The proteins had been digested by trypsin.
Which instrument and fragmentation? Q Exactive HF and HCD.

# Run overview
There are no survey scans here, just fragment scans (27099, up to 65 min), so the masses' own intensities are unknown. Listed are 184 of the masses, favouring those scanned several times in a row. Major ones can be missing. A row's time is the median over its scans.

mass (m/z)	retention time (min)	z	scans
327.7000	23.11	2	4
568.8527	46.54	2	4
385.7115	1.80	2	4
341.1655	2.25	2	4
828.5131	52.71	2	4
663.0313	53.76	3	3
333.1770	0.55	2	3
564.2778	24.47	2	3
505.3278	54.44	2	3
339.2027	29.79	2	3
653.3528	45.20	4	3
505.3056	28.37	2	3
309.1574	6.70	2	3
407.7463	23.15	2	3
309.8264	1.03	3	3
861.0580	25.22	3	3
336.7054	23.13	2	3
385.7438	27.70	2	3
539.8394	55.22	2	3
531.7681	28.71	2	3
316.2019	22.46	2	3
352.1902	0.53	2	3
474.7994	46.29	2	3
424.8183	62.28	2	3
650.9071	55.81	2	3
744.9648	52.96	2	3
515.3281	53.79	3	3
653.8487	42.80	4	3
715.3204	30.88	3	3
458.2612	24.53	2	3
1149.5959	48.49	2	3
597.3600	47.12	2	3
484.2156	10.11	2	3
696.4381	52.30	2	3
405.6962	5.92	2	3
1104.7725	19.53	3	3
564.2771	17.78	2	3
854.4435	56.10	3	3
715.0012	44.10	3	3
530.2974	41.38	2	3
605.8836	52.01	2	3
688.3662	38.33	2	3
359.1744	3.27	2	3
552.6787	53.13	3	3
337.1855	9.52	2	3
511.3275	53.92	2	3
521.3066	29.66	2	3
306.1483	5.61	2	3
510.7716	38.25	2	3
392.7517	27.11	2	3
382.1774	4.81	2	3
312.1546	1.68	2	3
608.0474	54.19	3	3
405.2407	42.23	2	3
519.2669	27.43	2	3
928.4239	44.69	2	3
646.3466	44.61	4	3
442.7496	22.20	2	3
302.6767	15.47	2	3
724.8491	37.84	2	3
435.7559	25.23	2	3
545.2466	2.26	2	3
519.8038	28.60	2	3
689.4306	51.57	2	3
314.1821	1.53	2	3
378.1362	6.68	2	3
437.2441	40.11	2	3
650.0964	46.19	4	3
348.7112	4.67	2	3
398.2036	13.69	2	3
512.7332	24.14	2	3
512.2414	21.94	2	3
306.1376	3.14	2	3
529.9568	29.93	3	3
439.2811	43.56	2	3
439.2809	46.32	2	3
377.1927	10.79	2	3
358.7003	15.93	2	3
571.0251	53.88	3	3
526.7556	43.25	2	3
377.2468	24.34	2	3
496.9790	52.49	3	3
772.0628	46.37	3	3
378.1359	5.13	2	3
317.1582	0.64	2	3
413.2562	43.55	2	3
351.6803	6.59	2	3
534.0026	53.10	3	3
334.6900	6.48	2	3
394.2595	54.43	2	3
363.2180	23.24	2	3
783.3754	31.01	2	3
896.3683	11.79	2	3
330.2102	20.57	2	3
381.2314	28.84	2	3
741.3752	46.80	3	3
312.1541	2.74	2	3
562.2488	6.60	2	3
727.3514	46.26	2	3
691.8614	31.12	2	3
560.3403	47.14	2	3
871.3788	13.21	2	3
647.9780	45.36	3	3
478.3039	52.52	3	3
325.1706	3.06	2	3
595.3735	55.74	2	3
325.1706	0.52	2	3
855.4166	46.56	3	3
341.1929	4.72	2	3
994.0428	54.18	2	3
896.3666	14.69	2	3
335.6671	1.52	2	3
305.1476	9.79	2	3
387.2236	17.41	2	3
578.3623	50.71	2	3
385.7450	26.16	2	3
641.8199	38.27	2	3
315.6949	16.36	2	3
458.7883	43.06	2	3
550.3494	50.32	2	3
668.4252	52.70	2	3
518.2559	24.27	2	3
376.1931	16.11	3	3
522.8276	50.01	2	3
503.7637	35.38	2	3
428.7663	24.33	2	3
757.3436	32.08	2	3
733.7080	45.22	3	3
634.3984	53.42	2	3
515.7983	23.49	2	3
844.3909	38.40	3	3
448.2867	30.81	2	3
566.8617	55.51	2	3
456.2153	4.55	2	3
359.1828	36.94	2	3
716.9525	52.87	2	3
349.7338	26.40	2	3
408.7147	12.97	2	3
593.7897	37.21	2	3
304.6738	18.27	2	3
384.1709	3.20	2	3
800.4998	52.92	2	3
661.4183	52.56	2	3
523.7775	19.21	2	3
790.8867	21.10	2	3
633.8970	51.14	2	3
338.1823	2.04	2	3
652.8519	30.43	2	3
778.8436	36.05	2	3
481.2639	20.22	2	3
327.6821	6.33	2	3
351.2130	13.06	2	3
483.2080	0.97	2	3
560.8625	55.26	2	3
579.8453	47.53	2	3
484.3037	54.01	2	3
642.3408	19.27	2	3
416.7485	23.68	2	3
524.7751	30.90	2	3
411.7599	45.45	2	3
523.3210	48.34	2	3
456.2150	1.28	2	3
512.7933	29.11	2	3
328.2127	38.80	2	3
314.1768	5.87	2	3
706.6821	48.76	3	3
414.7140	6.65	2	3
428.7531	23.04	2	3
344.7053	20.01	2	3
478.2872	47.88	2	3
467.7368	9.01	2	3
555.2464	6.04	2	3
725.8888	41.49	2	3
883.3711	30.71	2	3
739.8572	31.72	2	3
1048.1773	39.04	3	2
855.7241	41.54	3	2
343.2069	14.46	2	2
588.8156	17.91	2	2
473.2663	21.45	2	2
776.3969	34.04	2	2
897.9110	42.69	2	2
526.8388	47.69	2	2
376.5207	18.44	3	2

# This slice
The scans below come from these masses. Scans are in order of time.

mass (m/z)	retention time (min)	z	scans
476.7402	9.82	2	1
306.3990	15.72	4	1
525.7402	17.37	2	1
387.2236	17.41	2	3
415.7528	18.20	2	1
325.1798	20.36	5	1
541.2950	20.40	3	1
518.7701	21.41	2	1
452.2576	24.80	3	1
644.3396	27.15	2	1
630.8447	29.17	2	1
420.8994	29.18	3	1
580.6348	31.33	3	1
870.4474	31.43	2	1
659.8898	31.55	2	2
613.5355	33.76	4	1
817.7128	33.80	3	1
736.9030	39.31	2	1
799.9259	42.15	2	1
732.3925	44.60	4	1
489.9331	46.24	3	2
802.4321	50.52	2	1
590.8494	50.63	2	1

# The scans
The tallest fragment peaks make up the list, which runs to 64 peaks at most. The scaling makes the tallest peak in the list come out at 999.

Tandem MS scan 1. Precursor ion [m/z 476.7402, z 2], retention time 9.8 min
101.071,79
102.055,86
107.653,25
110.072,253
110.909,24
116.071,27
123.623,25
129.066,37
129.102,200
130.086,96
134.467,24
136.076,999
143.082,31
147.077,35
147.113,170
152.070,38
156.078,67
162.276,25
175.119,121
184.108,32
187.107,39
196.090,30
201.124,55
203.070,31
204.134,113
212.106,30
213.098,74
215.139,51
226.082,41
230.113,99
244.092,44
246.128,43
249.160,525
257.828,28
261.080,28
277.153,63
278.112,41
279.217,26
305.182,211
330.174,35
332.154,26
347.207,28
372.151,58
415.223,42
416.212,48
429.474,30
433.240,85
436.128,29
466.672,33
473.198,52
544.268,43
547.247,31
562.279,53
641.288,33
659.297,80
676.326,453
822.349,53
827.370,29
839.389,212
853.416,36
Leading candidate: LYNEQTGK (prob. 99%)
Peak labels: 101.071 is immonium Q, 102.055 is immonium E, 129.102 is y1-H2O, 130.086 is y1-NH3, 136.076 is immonium Y, 147.113 is y1, 187.107 is y2-NH3, 204.134 is y2, 226.082 is internal NE-H2O, 230.113 is internal QT, 244.092 is internal NE, 249.160 is a2, 277.153 is b2, 278.112 is internal YN, 305.182 is y3, 372.151 is internal NEQ, 416.212 is y4-NH3, 433.240 is y4, 473.198 is internal NEQT, 544.268 is y5-H2O, 562.279 is y5, 659.297 is y6-NH3, 676.326 is y6, 839.389 is y7

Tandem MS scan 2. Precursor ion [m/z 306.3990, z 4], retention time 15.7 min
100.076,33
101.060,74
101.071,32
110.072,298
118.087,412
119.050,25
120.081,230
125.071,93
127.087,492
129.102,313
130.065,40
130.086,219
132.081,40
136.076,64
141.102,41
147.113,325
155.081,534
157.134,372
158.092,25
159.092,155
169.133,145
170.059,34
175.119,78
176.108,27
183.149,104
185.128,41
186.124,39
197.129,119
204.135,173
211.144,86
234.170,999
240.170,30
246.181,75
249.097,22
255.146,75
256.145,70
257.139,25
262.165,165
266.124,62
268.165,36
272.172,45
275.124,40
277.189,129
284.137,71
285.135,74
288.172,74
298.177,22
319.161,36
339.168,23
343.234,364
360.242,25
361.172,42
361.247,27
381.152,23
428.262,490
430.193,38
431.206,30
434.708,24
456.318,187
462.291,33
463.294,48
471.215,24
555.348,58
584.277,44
Leading candidate: APWFHHQN[Deamidated]GK (prob. 90%)
Peak labels: 101.071 is immonium Q, 110.072 is immonium H, 120.081 is immonium F, 129.102 is y1-H2O, 130.086 is y1-NH3, 141.102 is a2, 147.113 is y1, 159.092 is immonium W, 186.124 is y2-H2O, 204.135 is y2, 319.161 is y3, 361.172 is y6 2+, 430.193 is y4-NH3, 434.708 is y7 2+, 584.277 is y5

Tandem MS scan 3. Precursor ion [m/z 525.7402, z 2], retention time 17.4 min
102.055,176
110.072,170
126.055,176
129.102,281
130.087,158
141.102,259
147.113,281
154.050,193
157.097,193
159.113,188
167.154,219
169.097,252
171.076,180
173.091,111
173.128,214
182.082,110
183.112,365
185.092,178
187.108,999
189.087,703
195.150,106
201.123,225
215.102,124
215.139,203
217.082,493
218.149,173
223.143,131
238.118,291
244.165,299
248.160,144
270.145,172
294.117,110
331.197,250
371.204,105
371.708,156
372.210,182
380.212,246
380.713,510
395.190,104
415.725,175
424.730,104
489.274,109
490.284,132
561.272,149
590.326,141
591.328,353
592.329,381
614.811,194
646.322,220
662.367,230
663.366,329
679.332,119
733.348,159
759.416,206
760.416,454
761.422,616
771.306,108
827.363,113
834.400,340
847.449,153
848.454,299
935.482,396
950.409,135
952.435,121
Leading candidate: SETSWESPK (prob. 90%)
Peak labels: 102.055 is immonium E, 129.102 is y1-H2O, 130.087 is y1-NH3, 147.113 is y1, 189.087 is a2, 217.082 is b2, 244.165 is y2, 331.197 is y3, 646.322 is y5, 733.348 is y6, 834.400 is y7

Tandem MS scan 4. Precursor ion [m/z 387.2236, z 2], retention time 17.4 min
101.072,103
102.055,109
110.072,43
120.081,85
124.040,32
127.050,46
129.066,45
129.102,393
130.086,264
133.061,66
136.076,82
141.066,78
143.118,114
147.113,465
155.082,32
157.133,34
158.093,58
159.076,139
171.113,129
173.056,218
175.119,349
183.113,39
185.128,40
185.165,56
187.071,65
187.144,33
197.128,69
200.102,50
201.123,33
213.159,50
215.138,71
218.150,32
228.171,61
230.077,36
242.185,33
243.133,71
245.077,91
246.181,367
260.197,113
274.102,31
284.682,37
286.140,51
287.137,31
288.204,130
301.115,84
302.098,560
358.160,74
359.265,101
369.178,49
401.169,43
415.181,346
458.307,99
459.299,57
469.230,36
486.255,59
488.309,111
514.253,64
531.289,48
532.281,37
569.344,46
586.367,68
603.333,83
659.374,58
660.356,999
Leading candidate: IGDEIVK (prob. 99%)
Peak labels: 102.055 is immonium E, 129.102 is y1-H2O, 130.086 is y1-NH3, 143.118 is a2, 147.113 is y1, 171.113 is b2, 173.056 is internal GD, 185.165 is internal IV-CO, 213.159 is internal IV, 215.138 is internal EI-CO, 228.171 is y2-H2O, 243.133 is internal EI, 245.077 is internal DE, 246.181 is y2, 286.140 is b3, 302.098 is internal GDE, 358.160 is internal DEI, 359.265 is y3, 415.181 is b4, 488.309 is y4, 603.333 is y5, 660.356 is y6

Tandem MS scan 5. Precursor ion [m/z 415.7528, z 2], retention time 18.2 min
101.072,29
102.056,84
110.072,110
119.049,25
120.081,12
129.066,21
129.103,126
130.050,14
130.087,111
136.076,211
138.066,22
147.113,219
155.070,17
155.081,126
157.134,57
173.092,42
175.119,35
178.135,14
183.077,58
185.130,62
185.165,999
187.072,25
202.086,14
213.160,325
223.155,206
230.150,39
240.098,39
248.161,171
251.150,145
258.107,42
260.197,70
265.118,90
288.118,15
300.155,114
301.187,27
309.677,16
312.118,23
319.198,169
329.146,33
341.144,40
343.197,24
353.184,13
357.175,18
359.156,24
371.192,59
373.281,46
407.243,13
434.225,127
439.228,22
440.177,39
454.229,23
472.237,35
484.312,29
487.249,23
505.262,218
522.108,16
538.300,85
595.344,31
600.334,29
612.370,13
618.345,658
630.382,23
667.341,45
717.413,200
Leading candidate: IVIADATK (prob. 99%)
Peak labels: 129.103 is y1-H2O, 130.087 is y1-NH3, 147.113 is y1, 155.081 is internal AT-H2O, 157.134 is internal IA-CO, 173.092 is internal AT, 185.130 is internal IA, 185.165 is a2, 187.072 is internal AD, 213.160 is b2, 230.150 is y2-H2O, 248.161 is y2, 258.107 is internal ADA, 288.118 is internal DAT, 300.155 is internal IAD, 301.187 is y3-H2O, 309.677 is y6 2+, 319.198 is y3, 359.156 is internal ADAT, 371.192 is internal IADA, 407.243 is precursor-NH3 2+, 434.225 is y4, 487.249 is y5-H2O, 505.262 is y5, 600.334 is y6-H2O, 618.345 is y6, 717.413 is y7

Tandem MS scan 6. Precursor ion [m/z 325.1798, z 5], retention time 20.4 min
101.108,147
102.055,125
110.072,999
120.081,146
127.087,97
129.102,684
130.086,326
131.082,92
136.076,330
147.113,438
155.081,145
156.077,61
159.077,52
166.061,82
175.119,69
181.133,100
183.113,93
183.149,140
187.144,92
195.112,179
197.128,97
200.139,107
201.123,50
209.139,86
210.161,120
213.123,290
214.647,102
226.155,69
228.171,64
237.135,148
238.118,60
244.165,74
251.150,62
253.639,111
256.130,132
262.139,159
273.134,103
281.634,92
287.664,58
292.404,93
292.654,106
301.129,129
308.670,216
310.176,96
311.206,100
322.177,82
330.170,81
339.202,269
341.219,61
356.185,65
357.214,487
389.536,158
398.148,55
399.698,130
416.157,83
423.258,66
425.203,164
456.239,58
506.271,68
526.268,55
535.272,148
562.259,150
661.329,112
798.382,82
Leading candidate: KVEVPGTIHVHYDK (prob. 99%)
Peak labels: 101.108 is a1, 102.055 is immonium E, 110.072 is immonium H, 127.087 is internal PG-CO, 129.102 is y1-H2O, 130.086 is y1-NH3, 131.082 is internal GT-CO, 136.076 is immonium Y, 147.113 is y1, 155.081 is internal PG, 159.077 is internal GT, 197.128 is internal VP, 209.139 is internal HV-CO, 210.161 is b2-H2O, 228.171 is b2, 237.135 is internal HV, 238.118 is internal PGT-H2O, 251.150 is internal IH, 256.130 is internal PGT, 262.139 is y2, 273.134 is internal HY-CO, 281.634 is y4 2+, 301.129 is internal HY, 339.202 is b3-H2O, 357.214 is b3, 389.536 is y10 3+, 399.698 is y6 2+, 416.157 is internal HYD, 425.203 is y3, 456.239 is y7 2+, 506.271 is internal PGTIH, 526.268 is y9-H2O 2+, 535.272 is y9 2+, 562.259 is y4, 661.329 is y5, 798.382 is y6

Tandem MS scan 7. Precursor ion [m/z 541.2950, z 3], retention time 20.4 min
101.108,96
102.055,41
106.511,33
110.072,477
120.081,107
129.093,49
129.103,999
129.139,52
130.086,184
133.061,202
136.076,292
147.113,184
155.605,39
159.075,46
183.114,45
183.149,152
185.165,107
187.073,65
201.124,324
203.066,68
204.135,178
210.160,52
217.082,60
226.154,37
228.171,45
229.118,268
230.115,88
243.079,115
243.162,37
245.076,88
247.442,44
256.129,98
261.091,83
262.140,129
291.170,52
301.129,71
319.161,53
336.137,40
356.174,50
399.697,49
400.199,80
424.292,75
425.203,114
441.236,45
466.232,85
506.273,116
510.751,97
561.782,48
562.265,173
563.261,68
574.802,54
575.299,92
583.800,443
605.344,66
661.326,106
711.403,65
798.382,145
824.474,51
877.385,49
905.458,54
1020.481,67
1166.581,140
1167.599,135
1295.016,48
Same neutral mass as scan 6, in a different charge state and at about the same time. Shared peaks include that scan's b2, y1, y2, y3, y4, y5, y6 and y6 2+.
Leading candidate: KVEVPGTIHVHYDK (prob. 99%)
Peak labels: 101.108 is a1, 102.055 is immonium E, 110.072 is immonium H, 129.103 is y1-H2O, 130.086 is y1-NH3, 136.076 is immonium Y, 147.113 is y1, 210.160 is b2-H2O, 228.171 is b2, 256.129 is internal PGT, 262.140 is y2, 399.697 is y6 2+, 400.199 is internal VHY, 425.203 is y3, 506.273 is internal PGTIH, 562.265 is y4, 574.802 is y10-H2O 2+, 575.299 is y10-NH3 2+, 583.800 is y10 2+, 605.344 is internal PGTIHV, 661.326 is y5, 711.403 is b7, 798.382 is y6, 824.474 is b8, 1166.581 is y10

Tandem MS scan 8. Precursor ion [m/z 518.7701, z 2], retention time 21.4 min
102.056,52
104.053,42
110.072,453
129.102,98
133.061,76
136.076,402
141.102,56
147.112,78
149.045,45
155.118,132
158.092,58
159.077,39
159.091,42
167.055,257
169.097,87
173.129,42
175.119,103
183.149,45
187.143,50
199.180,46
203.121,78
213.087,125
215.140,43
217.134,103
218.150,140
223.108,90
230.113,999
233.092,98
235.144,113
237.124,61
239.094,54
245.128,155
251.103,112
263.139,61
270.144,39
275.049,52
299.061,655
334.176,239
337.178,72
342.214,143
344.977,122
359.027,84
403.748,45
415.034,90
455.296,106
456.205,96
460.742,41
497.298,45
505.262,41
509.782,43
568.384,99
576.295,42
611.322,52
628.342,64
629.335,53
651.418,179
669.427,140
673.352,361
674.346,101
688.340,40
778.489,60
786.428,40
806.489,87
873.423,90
Leading candidate: YSIPATADAK (prob. 99%)
Peak labels: 129.102 is y1-H2O, 136.076 is immonium Y, 147.112 is y1, 218.150 is y2, 223.108 is a2, 233.092 is b2-H2O, 251.103 is b2, 337.178 is y7 2+, 505.262 is y5, 576.295 is y6, 673.352 is y7, 786.428 is y8

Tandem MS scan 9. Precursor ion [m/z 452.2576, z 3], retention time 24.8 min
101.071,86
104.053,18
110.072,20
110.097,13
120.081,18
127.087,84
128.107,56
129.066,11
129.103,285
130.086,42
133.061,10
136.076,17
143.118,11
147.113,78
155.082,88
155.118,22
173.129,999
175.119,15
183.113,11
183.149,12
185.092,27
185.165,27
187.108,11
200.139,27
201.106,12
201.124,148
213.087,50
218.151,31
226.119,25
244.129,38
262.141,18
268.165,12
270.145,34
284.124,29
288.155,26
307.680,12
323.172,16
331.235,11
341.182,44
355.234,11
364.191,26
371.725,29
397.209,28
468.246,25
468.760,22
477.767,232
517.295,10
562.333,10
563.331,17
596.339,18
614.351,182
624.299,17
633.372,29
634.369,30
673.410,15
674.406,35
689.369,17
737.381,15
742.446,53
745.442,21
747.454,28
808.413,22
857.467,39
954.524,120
Leading candidate: TVSIPDKPGELAK (prob. 99%)
Peak labels: 127.087 is internal PG-CO, 129.103 is y1-H2O, 130.086 is y1-NH3, 147.113 is y1, 155.082 is internal PG, 173.129 is a2, 183.113 is b2-H2O, 185.092 is internal PD-CO, 187.108 is internal VS, 200.139 is y2-H2O, 201.124 is b2, 213.087 is internal PD, 218.151 is y2, 244.129 is internal DK, 270.145 is b3-H2O, 284.124 is internal PGE, 288.155 is b3, 307.680 is y6 2+, 331.235 is y3, 341.182 is internal PDK, 371.725 is y7 2+, 397.209 is internal PGEL, 468.246 is internal PGELA, 468.760 is y9-H2O 2+, 477.767 is y9 2+, 517.295 is y5, 596.339 is y6-H2O, 614.351 is y6, 624.299 is internal PDKPGE, 742.446 is y7, 857.467 is y8, 954.524 is y9

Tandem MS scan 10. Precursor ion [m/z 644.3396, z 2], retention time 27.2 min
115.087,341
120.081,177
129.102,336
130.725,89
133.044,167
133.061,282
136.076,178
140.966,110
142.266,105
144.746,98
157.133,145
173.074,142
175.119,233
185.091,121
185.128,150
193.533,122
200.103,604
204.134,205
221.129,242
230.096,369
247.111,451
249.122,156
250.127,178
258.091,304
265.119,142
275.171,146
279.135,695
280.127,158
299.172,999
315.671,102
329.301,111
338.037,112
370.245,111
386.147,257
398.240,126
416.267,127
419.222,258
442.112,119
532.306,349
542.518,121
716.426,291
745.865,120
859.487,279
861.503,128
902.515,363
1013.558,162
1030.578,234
Leading candidate: PC[Carbamidomethyl]QSVAILGSAGK (prob. 99%)
Peak labels: 129.102 is y1-H2O, 133.044 is immonium C(cam), 204.134 is y2, 230.096 is a2, 258.091 is b2, 275.171 is y3, 386.147 is b3, 419.222 is y5, 532.306 is y6, 716.426 is y8, 902.515 is y10, 1013.558 is y11-NH3, 1030.578 is y11

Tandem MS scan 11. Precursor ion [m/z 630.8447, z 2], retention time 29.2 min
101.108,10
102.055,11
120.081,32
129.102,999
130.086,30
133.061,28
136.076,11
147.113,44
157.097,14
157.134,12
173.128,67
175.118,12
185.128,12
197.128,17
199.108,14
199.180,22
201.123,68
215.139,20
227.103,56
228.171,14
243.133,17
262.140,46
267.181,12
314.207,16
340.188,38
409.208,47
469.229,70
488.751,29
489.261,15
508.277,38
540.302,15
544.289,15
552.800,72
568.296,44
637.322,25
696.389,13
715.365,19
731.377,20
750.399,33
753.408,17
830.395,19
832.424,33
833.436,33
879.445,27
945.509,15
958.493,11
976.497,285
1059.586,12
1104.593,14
Leading candidate: GVKPEIEVFDK (prob. 99%)
Peak labels: 101.108 is immonium K, 102.055 is immonium E, 120.081 is immonium F, 129.102 is a2, 130.086 is y1-NH3, 147.113 is y1, 157.097 is b2, 199.108 is internal PE-CO, 215.139 is internal EI-CO, 227.103 is internal PE, 228.171 is internal VK, 243.133 is internal EI, 262.140 is y2, 267.181 is b3-H2O, 340.188 is internal PEI, 409.208 is y3, 469.229 is internal PEIE, 488.751 is y8 2+, 508.277 is y4, 544.289 is y9-NH3 2+, 552.800 is y9 2+, 568.296 is internal PEIEV, 637.322 is y5, 715.365 is internal PEIEVF, 750.399 is y6, 753.408 is b7, 879.445 is y7, 958.493 is y8-H2O, 976.497 is y8, 1104.593 is y9

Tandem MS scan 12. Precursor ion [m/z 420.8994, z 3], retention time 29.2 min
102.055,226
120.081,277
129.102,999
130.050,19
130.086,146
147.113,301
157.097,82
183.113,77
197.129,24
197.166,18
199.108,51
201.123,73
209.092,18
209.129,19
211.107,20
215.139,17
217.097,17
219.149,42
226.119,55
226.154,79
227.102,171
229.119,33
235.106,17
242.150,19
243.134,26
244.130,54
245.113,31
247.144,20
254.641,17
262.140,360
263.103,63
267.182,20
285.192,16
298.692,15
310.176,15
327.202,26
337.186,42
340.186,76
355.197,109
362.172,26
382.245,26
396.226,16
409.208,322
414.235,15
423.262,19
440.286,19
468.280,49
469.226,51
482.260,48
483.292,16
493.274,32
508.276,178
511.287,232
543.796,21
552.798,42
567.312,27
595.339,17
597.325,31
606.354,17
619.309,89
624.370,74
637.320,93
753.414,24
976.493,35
The same neutral mass as scan 11, in a different charge state and at about the same time. Recurring here: that scan's b7, y1, y2, y3, y4, y5, y8 and y9 2+.
Leading candidate: GVKPEIEVFDK (prob. 99%)
Peak labels: 102.055 is immonium E, 120.081 is immonium F, 129.102 is a2, 130.086 is y1-NH3, 147.113 is y1, 157.097 is b2, 183.113 is b4-NH3 2+, 199.108 is internal PE-CO, 201.123 is internal EV-CO, 209.092 is internal PE-H2O, 211.107 is internal EV-H2O, 215.139 is internal EI-CO, 226.154 is internal KP, 227.102 is internal PE, 229.119 is internal EV, 235.106 is internal FD-CO, 243.134 is internal EI, 244.130 is y2-H2O, 245.113 is y2-NH3, 247.144 is b5-H2O 2+, 254.641 is y4 2+, 262.140 is y2, 263.103 is internal FD, 267.182 is b3-H2O, 285.192 is b3, 337.186 is internal KPE-H2O, 340.186 is internal PEI, 355.197 is internal KPE, 362.172 is internal VFD, 382.245 is b4, 409.208 is y3, 468.280 is internal KPEI, 469.226 is internal PEIE, 483.292 is a5, 493.274 is b5-H2O, 508.276 is y4, 511.287 is b5, 543.796 is y9-H2O 2+, 552.798 is y9 2+, 619.309 is y5-H2O, 624.370 is b6, 637.320 is y5, 753.414 is b7, 976.493 is y8

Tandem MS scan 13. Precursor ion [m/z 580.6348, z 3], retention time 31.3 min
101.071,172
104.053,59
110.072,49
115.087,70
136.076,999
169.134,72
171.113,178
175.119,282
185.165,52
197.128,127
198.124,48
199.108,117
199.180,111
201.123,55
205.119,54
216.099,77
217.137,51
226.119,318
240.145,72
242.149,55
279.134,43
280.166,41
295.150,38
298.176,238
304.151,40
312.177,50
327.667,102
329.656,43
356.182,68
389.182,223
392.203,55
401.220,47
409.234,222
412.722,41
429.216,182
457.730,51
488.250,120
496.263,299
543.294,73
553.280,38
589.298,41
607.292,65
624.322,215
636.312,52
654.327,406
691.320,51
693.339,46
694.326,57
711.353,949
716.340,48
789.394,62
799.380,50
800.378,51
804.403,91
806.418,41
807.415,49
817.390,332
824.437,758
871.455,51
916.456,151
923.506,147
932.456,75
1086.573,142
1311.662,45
Leading candidate: TPVMPQYVISQSPHR (prob. 98%)
Peak labels: 101.071 is immonium Q, 104.053 is immonium M, 110.072 is immonium H, 136.076 is immonium Y, 169.134 is internal PV-CO, 171.113 is a2, 175.119 is y1, 197.128 is internal PV, 198.124 is internal PQ-CO, 199.108 is b2, 201.123 is internal IS, 205.119 is y3 2+, 216.099 is internal SQ, 226.119 is internal PQ, 280.166 is b3-H2O, 295.150 is y2-NH3, 298.176 is b3, 304.151 is y5-NH3 2+, 312.177 is y2, 356.182 is y6 2+, 389.182 is internal PQY, 392.203 is y3-NH3, 401.220 is a4, 409.234 is y3, 412.722 is y7 2+, 429.216 is b4, 488.250 is internal PQYV, 496.263 is y4, 553.280 is internal PVMPQ, 607.292 is y5-NH3, 624.322 is y5, 636.312 is b6-H2O, 654.327 is b6, 693.339 is y6-H2O, 694.326 is y6-NH3, 711.353 is y6, 716.340 is internal PVMPQY, 789.394 is a7, 799.380 is b7-H2O, 800.378 is b7-H2O isotope, 807.415 is y7-NH3, 817.390 is b7, 824.437 is y7, 916.456 is b8, 923.506 is y8, 1086.573 is y9

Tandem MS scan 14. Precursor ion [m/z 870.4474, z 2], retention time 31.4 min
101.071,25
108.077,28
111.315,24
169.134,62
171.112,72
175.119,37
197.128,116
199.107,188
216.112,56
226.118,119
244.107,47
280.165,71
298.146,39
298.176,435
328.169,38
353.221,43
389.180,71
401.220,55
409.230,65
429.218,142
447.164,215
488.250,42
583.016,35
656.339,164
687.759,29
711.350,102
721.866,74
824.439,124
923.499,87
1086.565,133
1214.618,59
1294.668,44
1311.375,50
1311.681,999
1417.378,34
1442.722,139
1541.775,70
The same neutral mass as scan 13, at another charge and at about the same time. Recurring here: that scan's b3, b4, y1, y3, y6, y7, y8 and y9.
Leading candidate: TPVMPQYVISQSPHR (prob. 99%)
Peak labels: 101.071 is immonium Q, 169.134 is internal PV-CO, 171.112 is a2, 175.119 is y1, 197.128 is internal PV, 199.107 is b2, 226.118 is internal PQ, 280.165 is b3-H2O, 298.176 is b3, 328.169 is internal PVM, 389.180 is internal PQY, 401.220 is a4, 409.230 is y3, 429.218 is b4, 488.250 is internal PQYV, 656.339 is y11 2+, 711.350 is y6, 721.866 is y12 2+, 824.439 is y7, 923.499 is y8, 1086.565 is y9, 1214.618 is y10, 1294.668 is y11-NH3, 1311.681 is y11, 1442.722 is y12, 1541.775 is y13

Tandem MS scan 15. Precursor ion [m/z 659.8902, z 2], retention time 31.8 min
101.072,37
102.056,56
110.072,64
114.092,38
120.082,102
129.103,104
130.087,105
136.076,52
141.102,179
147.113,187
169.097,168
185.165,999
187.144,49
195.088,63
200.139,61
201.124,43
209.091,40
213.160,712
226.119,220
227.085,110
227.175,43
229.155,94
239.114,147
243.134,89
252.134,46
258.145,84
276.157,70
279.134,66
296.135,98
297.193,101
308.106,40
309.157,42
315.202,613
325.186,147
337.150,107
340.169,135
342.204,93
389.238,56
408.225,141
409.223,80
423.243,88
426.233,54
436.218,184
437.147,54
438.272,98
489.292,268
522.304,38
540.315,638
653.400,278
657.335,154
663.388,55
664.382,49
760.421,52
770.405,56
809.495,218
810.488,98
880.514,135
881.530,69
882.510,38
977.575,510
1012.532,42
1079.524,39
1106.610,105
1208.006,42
Leading candidate: VIEPAGVLPQPAK (prob. 99%)
Peak labels: 101.072 is immonium Q, 102.056 is immonium E, 129.103 is y1-H2O, 130.087 is y1-NH3, 141.102 is internal PA-CO, 147.113 is y1, 169.097 is internal PA, 185.165 is a2, 200.139 is y2-H2O, 201.124 is y2-NH3, 213.160 is b2, 226.119 is internal PQ, 243.134 is internal IE, 297.193 is y3-H2O, 315.202 is y3, 325.186 is internal PAGV, 342.204 is b3, 426.233 is y4-NH3, 438.272 is internal VLPQ, 489.292 is y10 2+, 540.315 is y5, 653.400 is y6, 809.495 is y8, 880.514 is y9, 977.575 is y10, 1106.610 is y11

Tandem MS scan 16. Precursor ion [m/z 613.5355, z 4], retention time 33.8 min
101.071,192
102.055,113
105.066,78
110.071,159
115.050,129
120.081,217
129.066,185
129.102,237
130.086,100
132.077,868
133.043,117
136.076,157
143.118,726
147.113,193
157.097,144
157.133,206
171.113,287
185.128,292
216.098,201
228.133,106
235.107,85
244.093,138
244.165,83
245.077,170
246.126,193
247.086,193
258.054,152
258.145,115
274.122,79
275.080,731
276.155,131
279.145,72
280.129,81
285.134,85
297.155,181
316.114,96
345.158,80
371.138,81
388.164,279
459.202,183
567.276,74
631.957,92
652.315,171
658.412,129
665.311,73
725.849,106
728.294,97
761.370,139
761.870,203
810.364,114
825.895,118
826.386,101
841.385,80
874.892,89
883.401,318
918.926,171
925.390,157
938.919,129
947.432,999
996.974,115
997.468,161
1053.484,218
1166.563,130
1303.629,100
Leading candidate: NC[Carbamidomethyl]LAVGADEAFHIKDENYQEK (prob. 99%)
Peak labels: 101.071 is immonium Q, 102.055 is immonium E, 110.071 is immonium H, 120.081 is immonium F, 129.066 is internal GA, 129.102 is y1-H2O, 130.086 is y1-NH3, 133.043 is immonium C(cam), 136.076 is immonium Y, 143.118 is internal AV-CO, 147.113 is y1, 157.097 is internal VG, 157.133 is internal LA-CO, 171.113 is internal AV, 185.128 is internal LA, 216.098 is internal EN-CO, 228.133 is internal AVG, 244.093 is internal EN, 245.077 is internal DE, 246.126 is internal C[Carbamidomethyl]L-CO, 247.086 is a2, 258.054 is b2-NH3, 258.145 is y2-H2O, 274.122 is internal C[Carbamidomethyl]L, 275.080 is b2, 276.155 is y2, 285.134 is internal FH, 316.114 is internal ADE, 345.158 is internal C[Carbamidomethyl]LA, 371.138 is b3-NH3, 388.164 is b3, 459.202 is b4, 567.276 is y4, 631.957 is y16 3+, 652.315 is y10 2+, 725.849 is y11 2+, 761.370 is y12 2+, 761.870 is y12 2+ isotope, 810.364 is y6, 825.895 is y13 2+, 874.892 is y14-NH3 2+, 883.401 is y14 2+, 918.926 is y15 2+, 925.390 is y7, 938.919 is y16-NH3 2+, 947.432 is y16 2+, 996.974 is y17 2+, 997.468 is y17 2+ isotope, 1053.484 is y8, 1166.563 is y9, 1303.629 is y10

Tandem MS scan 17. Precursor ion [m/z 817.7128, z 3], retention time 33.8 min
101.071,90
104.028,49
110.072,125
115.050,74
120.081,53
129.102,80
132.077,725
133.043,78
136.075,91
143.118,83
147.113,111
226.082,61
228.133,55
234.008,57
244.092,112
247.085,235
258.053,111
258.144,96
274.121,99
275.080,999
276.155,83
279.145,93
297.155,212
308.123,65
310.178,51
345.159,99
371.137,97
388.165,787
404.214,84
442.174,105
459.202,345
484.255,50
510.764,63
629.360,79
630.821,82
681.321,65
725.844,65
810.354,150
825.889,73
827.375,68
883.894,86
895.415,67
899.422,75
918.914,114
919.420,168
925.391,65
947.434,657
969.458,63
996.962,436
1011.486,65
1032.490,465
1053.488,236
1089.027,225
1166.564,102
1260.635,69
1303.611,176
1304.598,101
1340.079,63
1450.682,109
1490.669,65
Same neutral mass as scan 16, in a different charge state and at about the same time. Recurring here: scan 16's y8, y9, y10, y11 2+, y13 2+, y15 2+, y16 2+ and y17 2+.
Leading candidate: NC[Carbamidomethyl]LAVGADEAFHIKDENYQEK (prob. 99%)
Peak labels: 101.071 is immonium Q, 110.072 is immonium H, 120.081 is immonium F, 129.102 is y1-H2O, 133.043 is immonium C(cam), 136.075 is immonium Y, 147.113 is y1, 226.082 is internal EN-H2O, 228.133 is internal AVG, 244.092 is internal EN, 247.085 is a2, 258.053 is b2-NH3, 258.144 is y2-H2O, 274.121 is internal C[Carbamidomethyl]L, 275.080 is b2, 276.155 is y2, 345.159 is internal C[Carbamidomethyl]LA, 371.137 is b3-NH3, 388.165 is b3, 404.214 is y3, 442.174 is b4-NH3, 459.202 is b4, 681.321 is y5, 725.844 is y11 2+, 810.354 is y6, 825.889 is y13 2+, 918.914 is y15 2+, 919.420 is y15 2+ isotope, 925.391 is y7, 947.434 is y16 2+, 996.962 is y17 2+, 1032.490 is y18 2+, 1053.488 is y8, 1089.027 is y19 2+, 1166.564 is y9, 1303.611 is y10, 1450.682 is y11

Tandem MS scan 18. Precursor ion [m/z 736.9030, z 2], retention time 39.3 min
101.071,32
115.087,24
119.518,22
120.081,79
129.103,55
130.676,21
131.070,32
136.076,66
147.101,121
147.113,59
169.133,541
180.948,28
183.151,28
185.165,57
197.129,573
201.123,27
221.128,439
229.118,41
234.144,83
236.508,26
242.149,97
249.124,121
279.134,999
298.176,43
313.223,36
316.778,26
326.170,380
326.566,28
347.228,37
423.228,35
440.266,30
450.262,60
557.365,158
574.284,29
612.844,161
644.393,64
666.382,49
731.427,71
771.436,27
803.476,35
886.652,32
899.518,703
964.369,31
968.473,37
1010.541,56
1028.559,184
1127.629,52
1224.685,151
Leading candidate: TFPVEPASSPLLSK (prob. 99%)
Peak labels: 120.081 is immonium F, 129.103 is y1-H2O, 147.113 is y1, 169.133 is internal PV-CO, 197.129 is internal PV, 201.123 is internal LS, 221.128 is a2, 229.118 is internal VE, 234.144 is y2, 249.124 is b2, 298.176 is internal SPL, 326.170 is internal PVE, 347.228 is y3, 450.262 is y9 2+, 557.365 is y5, 574.284 is b5, 612.844 is y12 2+, 644.393 is y6, 731.427 is y7, 899.518 is y9, 1010.541 is y10-H2O, 1028.559 is y10, 1127.629 is y11, 1224.685 is y12

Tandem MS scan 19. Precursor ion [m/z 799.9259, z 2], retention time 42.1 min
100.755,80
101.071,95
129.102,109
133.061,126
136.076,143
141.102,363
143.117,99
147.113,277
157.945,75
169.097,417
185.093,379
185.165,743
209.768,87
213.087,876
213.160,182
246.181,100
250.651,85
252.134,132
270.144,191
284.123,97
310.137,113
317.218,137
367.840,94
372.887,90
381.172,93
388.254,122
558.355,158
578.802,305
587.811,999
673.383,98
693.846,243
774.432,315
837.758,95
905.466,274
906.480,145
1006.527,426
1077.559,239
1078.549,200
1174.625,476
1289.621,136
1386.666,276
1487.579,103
Leading candidate: IVPDPATMTDAVAAVK (prob. 99%)
Peak labels: 129.102 is y1-H2O, 141.102 is internal PA-CO, 147.113 is y1, 169.097 is internal PA, 185.093 is internal PD-CO, 185.165 is a2, 213.087 is internal PD, 213.160 is b2, 246.181 is y2, 252.134 is internal PAT-H2O, 270.144 is internal PAT, 284.123 is internal DPA, 310.137 is internal PDP, 317.218 is y3, 388.254 is y4, 558.355 is y6, 578.802 is y12-H2O 2+, 587.811 is y12 2+, 673.383 is y7, 693.846 is y14 2+, 774.432 is y8, 905.466 is y9, 1006.527 is y10, 1077.559 is y11, 1174.625 is y12, 1289.621 is y13, 1386.666 is y14

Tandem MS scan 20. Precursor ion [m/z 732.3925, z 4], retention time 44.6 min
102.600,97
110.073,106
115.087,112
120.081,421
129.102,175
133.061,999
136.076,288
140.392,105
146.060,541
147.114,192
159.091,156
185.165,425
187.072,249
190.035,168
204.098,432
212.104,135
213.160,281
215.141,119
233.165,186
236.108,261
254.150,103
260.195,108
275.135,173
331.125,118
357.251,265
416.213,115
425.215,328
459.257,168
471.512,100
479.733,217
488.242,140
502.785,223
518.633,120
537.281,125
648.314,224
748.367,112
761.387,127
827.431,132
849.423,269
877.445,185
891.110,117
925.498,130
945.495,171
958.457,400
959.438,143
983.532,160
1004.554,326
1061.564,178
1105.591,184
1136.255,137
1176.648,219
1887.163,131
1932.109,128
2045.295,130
Leading candidate: IAHTNPNTLVIVDNTFATPYMQKPLK (prob. 90%)
Peak labels: 110.073 is immonium H, 120.081 is immonium F, 129.102 is y1-H2O, 136.076 is immonium Y, 147.114 is y1, 260.195 is y2, 331.125 is internal DNT, 357.251 is y3, 416.213 is b8-H2O 2+, 425.215 is b8 2+, 502.785 is y8 2+, 537.281 is b5, 748.367 is b7, 761.387 is y13-NH3 2+, 827.431 is y14 2+, 849.423 is b8, 945.495 is b9-NH3, 1004.554 is y8, 1061.564 is b10, 1105.591 is y9, 1176.648 is y10

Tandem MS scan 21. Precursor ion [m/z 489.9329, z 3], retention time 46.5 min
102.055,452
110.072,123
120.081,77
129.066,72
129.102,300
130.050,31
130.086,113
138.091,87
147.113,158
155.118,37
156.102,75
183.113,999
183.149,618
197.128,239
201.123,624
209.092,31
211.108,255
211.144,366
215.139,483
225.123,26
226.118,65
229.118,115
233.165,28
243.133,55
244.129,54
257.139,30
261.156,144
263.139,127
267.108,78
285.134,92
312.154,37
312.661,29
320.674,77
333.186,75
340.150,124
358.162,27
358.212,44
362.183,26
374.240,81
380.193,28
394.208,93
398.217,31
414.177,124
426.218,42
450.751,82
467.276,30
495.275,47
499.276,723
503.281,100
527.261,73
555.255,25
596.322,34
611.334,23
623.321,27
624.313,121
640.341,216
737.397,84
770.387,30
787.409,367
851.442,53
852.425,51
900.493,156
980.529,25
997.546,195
Leading candidate: EVEIPLFHELNK (prob. 99%)
Peak labels: 102.055 is a1, 110.072 is immonium H, 120.081 is immonium F, 129.102 is y1-H2O, 130.086 is y1-NH3, 147.113 is y1, 183.149 is internal IP-CO, 201.123 is a2, 211.108 is b2-H2O, 211.144 is internal IP, 215.139 is internal EI-CO, 225.123 is internal EI-H2O, 229.118 is b2, 243.133 is internal EI, 244.129 is y2-NH3, 257.139 is internal FH-CO, 261.156 is y2, 267.108 is internal HE, 285.134 is internal FH, 320.674 is y5 2+, 340.150 is b3-H2O, 358.162 is b3, 358.212 is internal PLF, 362.183 is internal HEL-H2O, 374.240 is y3, 380.193 is internal HEL, 394.208 is y6 2+, 398.217 is internal LFH, 414.177 is internal FHE, 450.751 is y7 2+, 495.275 is internal PLFH, 499.276 is y8 2+, 503.281 is y4, 527.261 is internal LFHE, 611.334 is y10-H2O 2+, 624.313 is internal PLFHE, 640.341 is y5, 737.397 is internal PLFHEL, 770.387 is y6-NH3, 787.409 is y6, 900.493 is y7, 997.546 is y8

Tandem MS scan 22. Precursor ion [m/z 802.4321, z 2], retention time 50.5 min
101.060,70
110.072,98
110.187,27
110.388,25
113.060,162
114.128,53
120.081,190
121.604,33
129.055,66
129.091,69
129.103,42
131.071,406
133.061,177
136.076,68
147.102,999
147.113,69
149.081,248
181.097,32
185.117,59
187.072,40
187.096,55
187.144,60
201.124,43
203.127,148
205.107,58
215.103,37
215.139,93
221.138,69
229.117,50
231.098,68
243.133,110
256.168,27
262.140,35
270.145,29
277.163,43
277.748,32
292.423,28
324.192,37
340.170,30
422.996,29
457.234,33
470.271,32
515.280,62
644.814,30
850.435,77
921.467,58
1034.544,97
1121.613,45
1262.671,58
Leading candidate: ELVDILAFNDVIDK (prob. 99%)
Peak labels: 120.081 is immonium F, 129.103 is y1-H2O, 147.113 is y1, 215.139 is a2, 243.133 is b2, 262.140 is y2, 324.192 is b3-H2O, 457.234 is b4, 850.435 is y7, 921.467 is y8, 1034.544 is y9, 1262.671 is y11

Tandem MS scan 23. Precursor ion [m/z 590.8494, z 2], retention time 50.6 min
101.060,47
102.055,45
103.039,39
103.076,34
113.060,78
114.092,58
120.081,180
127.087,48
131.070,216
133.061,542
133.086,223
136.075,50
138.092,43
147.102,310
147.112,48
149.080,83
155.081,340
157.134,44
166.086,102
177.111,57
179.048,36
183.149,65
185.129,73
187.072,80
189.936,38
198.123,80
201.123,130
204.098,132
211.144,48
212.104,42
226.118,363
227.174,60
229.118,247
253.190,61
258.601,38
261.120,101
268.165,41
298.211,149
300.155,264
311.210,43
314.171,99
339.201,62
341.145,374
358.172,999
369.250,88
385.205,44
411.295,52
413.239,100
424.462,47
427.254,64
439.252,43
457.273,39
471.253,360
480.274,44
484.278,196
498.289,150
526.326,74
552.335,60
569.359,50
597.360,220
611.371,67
Leading candidate: VEAILAILPGAN (prob. 99%)
Peak labels: 102.055 is immonium E, 127.087 is internal PG-CO, 133.061 is y1, 155.081 is internal PG, 157.134 is internal AI-CO, 183.149 is internal LP-CO, 185.129 is internal AI, 187.072 is y2-NH3, 201.123 is a2, 204.098 is y2, 211.144 is internal LP, 226.118 is internal PGA, 227.174 is internal IL, 229.118 is b2, 261.120 is y3, 268.165 is internal LPG, 298.211 is internal AIL, 300.155 is b3, 314.171 is internal EAI, 339.201 is internal LPGA, 341.145 is y4-NH3, 358.172 is y4, 369.250 is internal AILA, 411.295 is internal ILAI, 413.239 is b4, 427.254 is internal EAIL, 471.253 is y5, 526.326 is b5, 597.360 is b6

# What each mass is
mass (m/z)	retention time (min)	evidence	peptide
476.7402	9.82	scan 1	LYNEQTGK
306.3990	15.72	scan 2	APWFHHQN[Deamidated]GK
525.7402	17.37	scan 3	SETSWESPK
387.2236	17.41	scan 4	IGDEIVK
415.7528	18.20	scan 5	IVIADATK
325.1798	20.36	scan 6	KVEVPGTIHVHYDK
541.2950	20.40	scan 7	KVEVPGTIHVHYDK
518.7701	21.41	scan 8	YSIPATADAK
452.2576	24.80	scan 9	TVSIPDKPGELAK
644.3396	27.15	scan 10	PC[Carbamidomethyl]QSVAILGSAGK
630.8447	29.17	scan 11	GVKPEIEVFDK
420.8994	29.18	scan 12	GVKPEIEVFDK
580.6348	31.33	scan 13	TPVMPQYVISQSPHR
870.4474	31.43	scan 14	TPVMPQYVISQSPHR
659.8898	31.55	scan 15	VIEPAGVLPQPAK
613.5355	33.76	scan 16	NC[Carbamidomethyl]LAVGADEAFHIKDENYQEK
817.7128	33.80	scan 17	NC[Carbamidomethyl]LAVGADEAFHIKDENYQEK
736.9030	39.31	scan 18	TFPVEPASSPLLSK
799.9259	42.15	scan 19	IVPDPATMTDAVAAVK
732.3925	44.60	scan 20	IAHTNPNTLVIVDNTFATPYMQKPLK
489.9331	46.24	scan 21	EVEIPLFHELNK
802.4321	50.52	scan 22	ELVDILAFNDVIDK
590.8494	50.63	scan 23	VEAILAILPGAN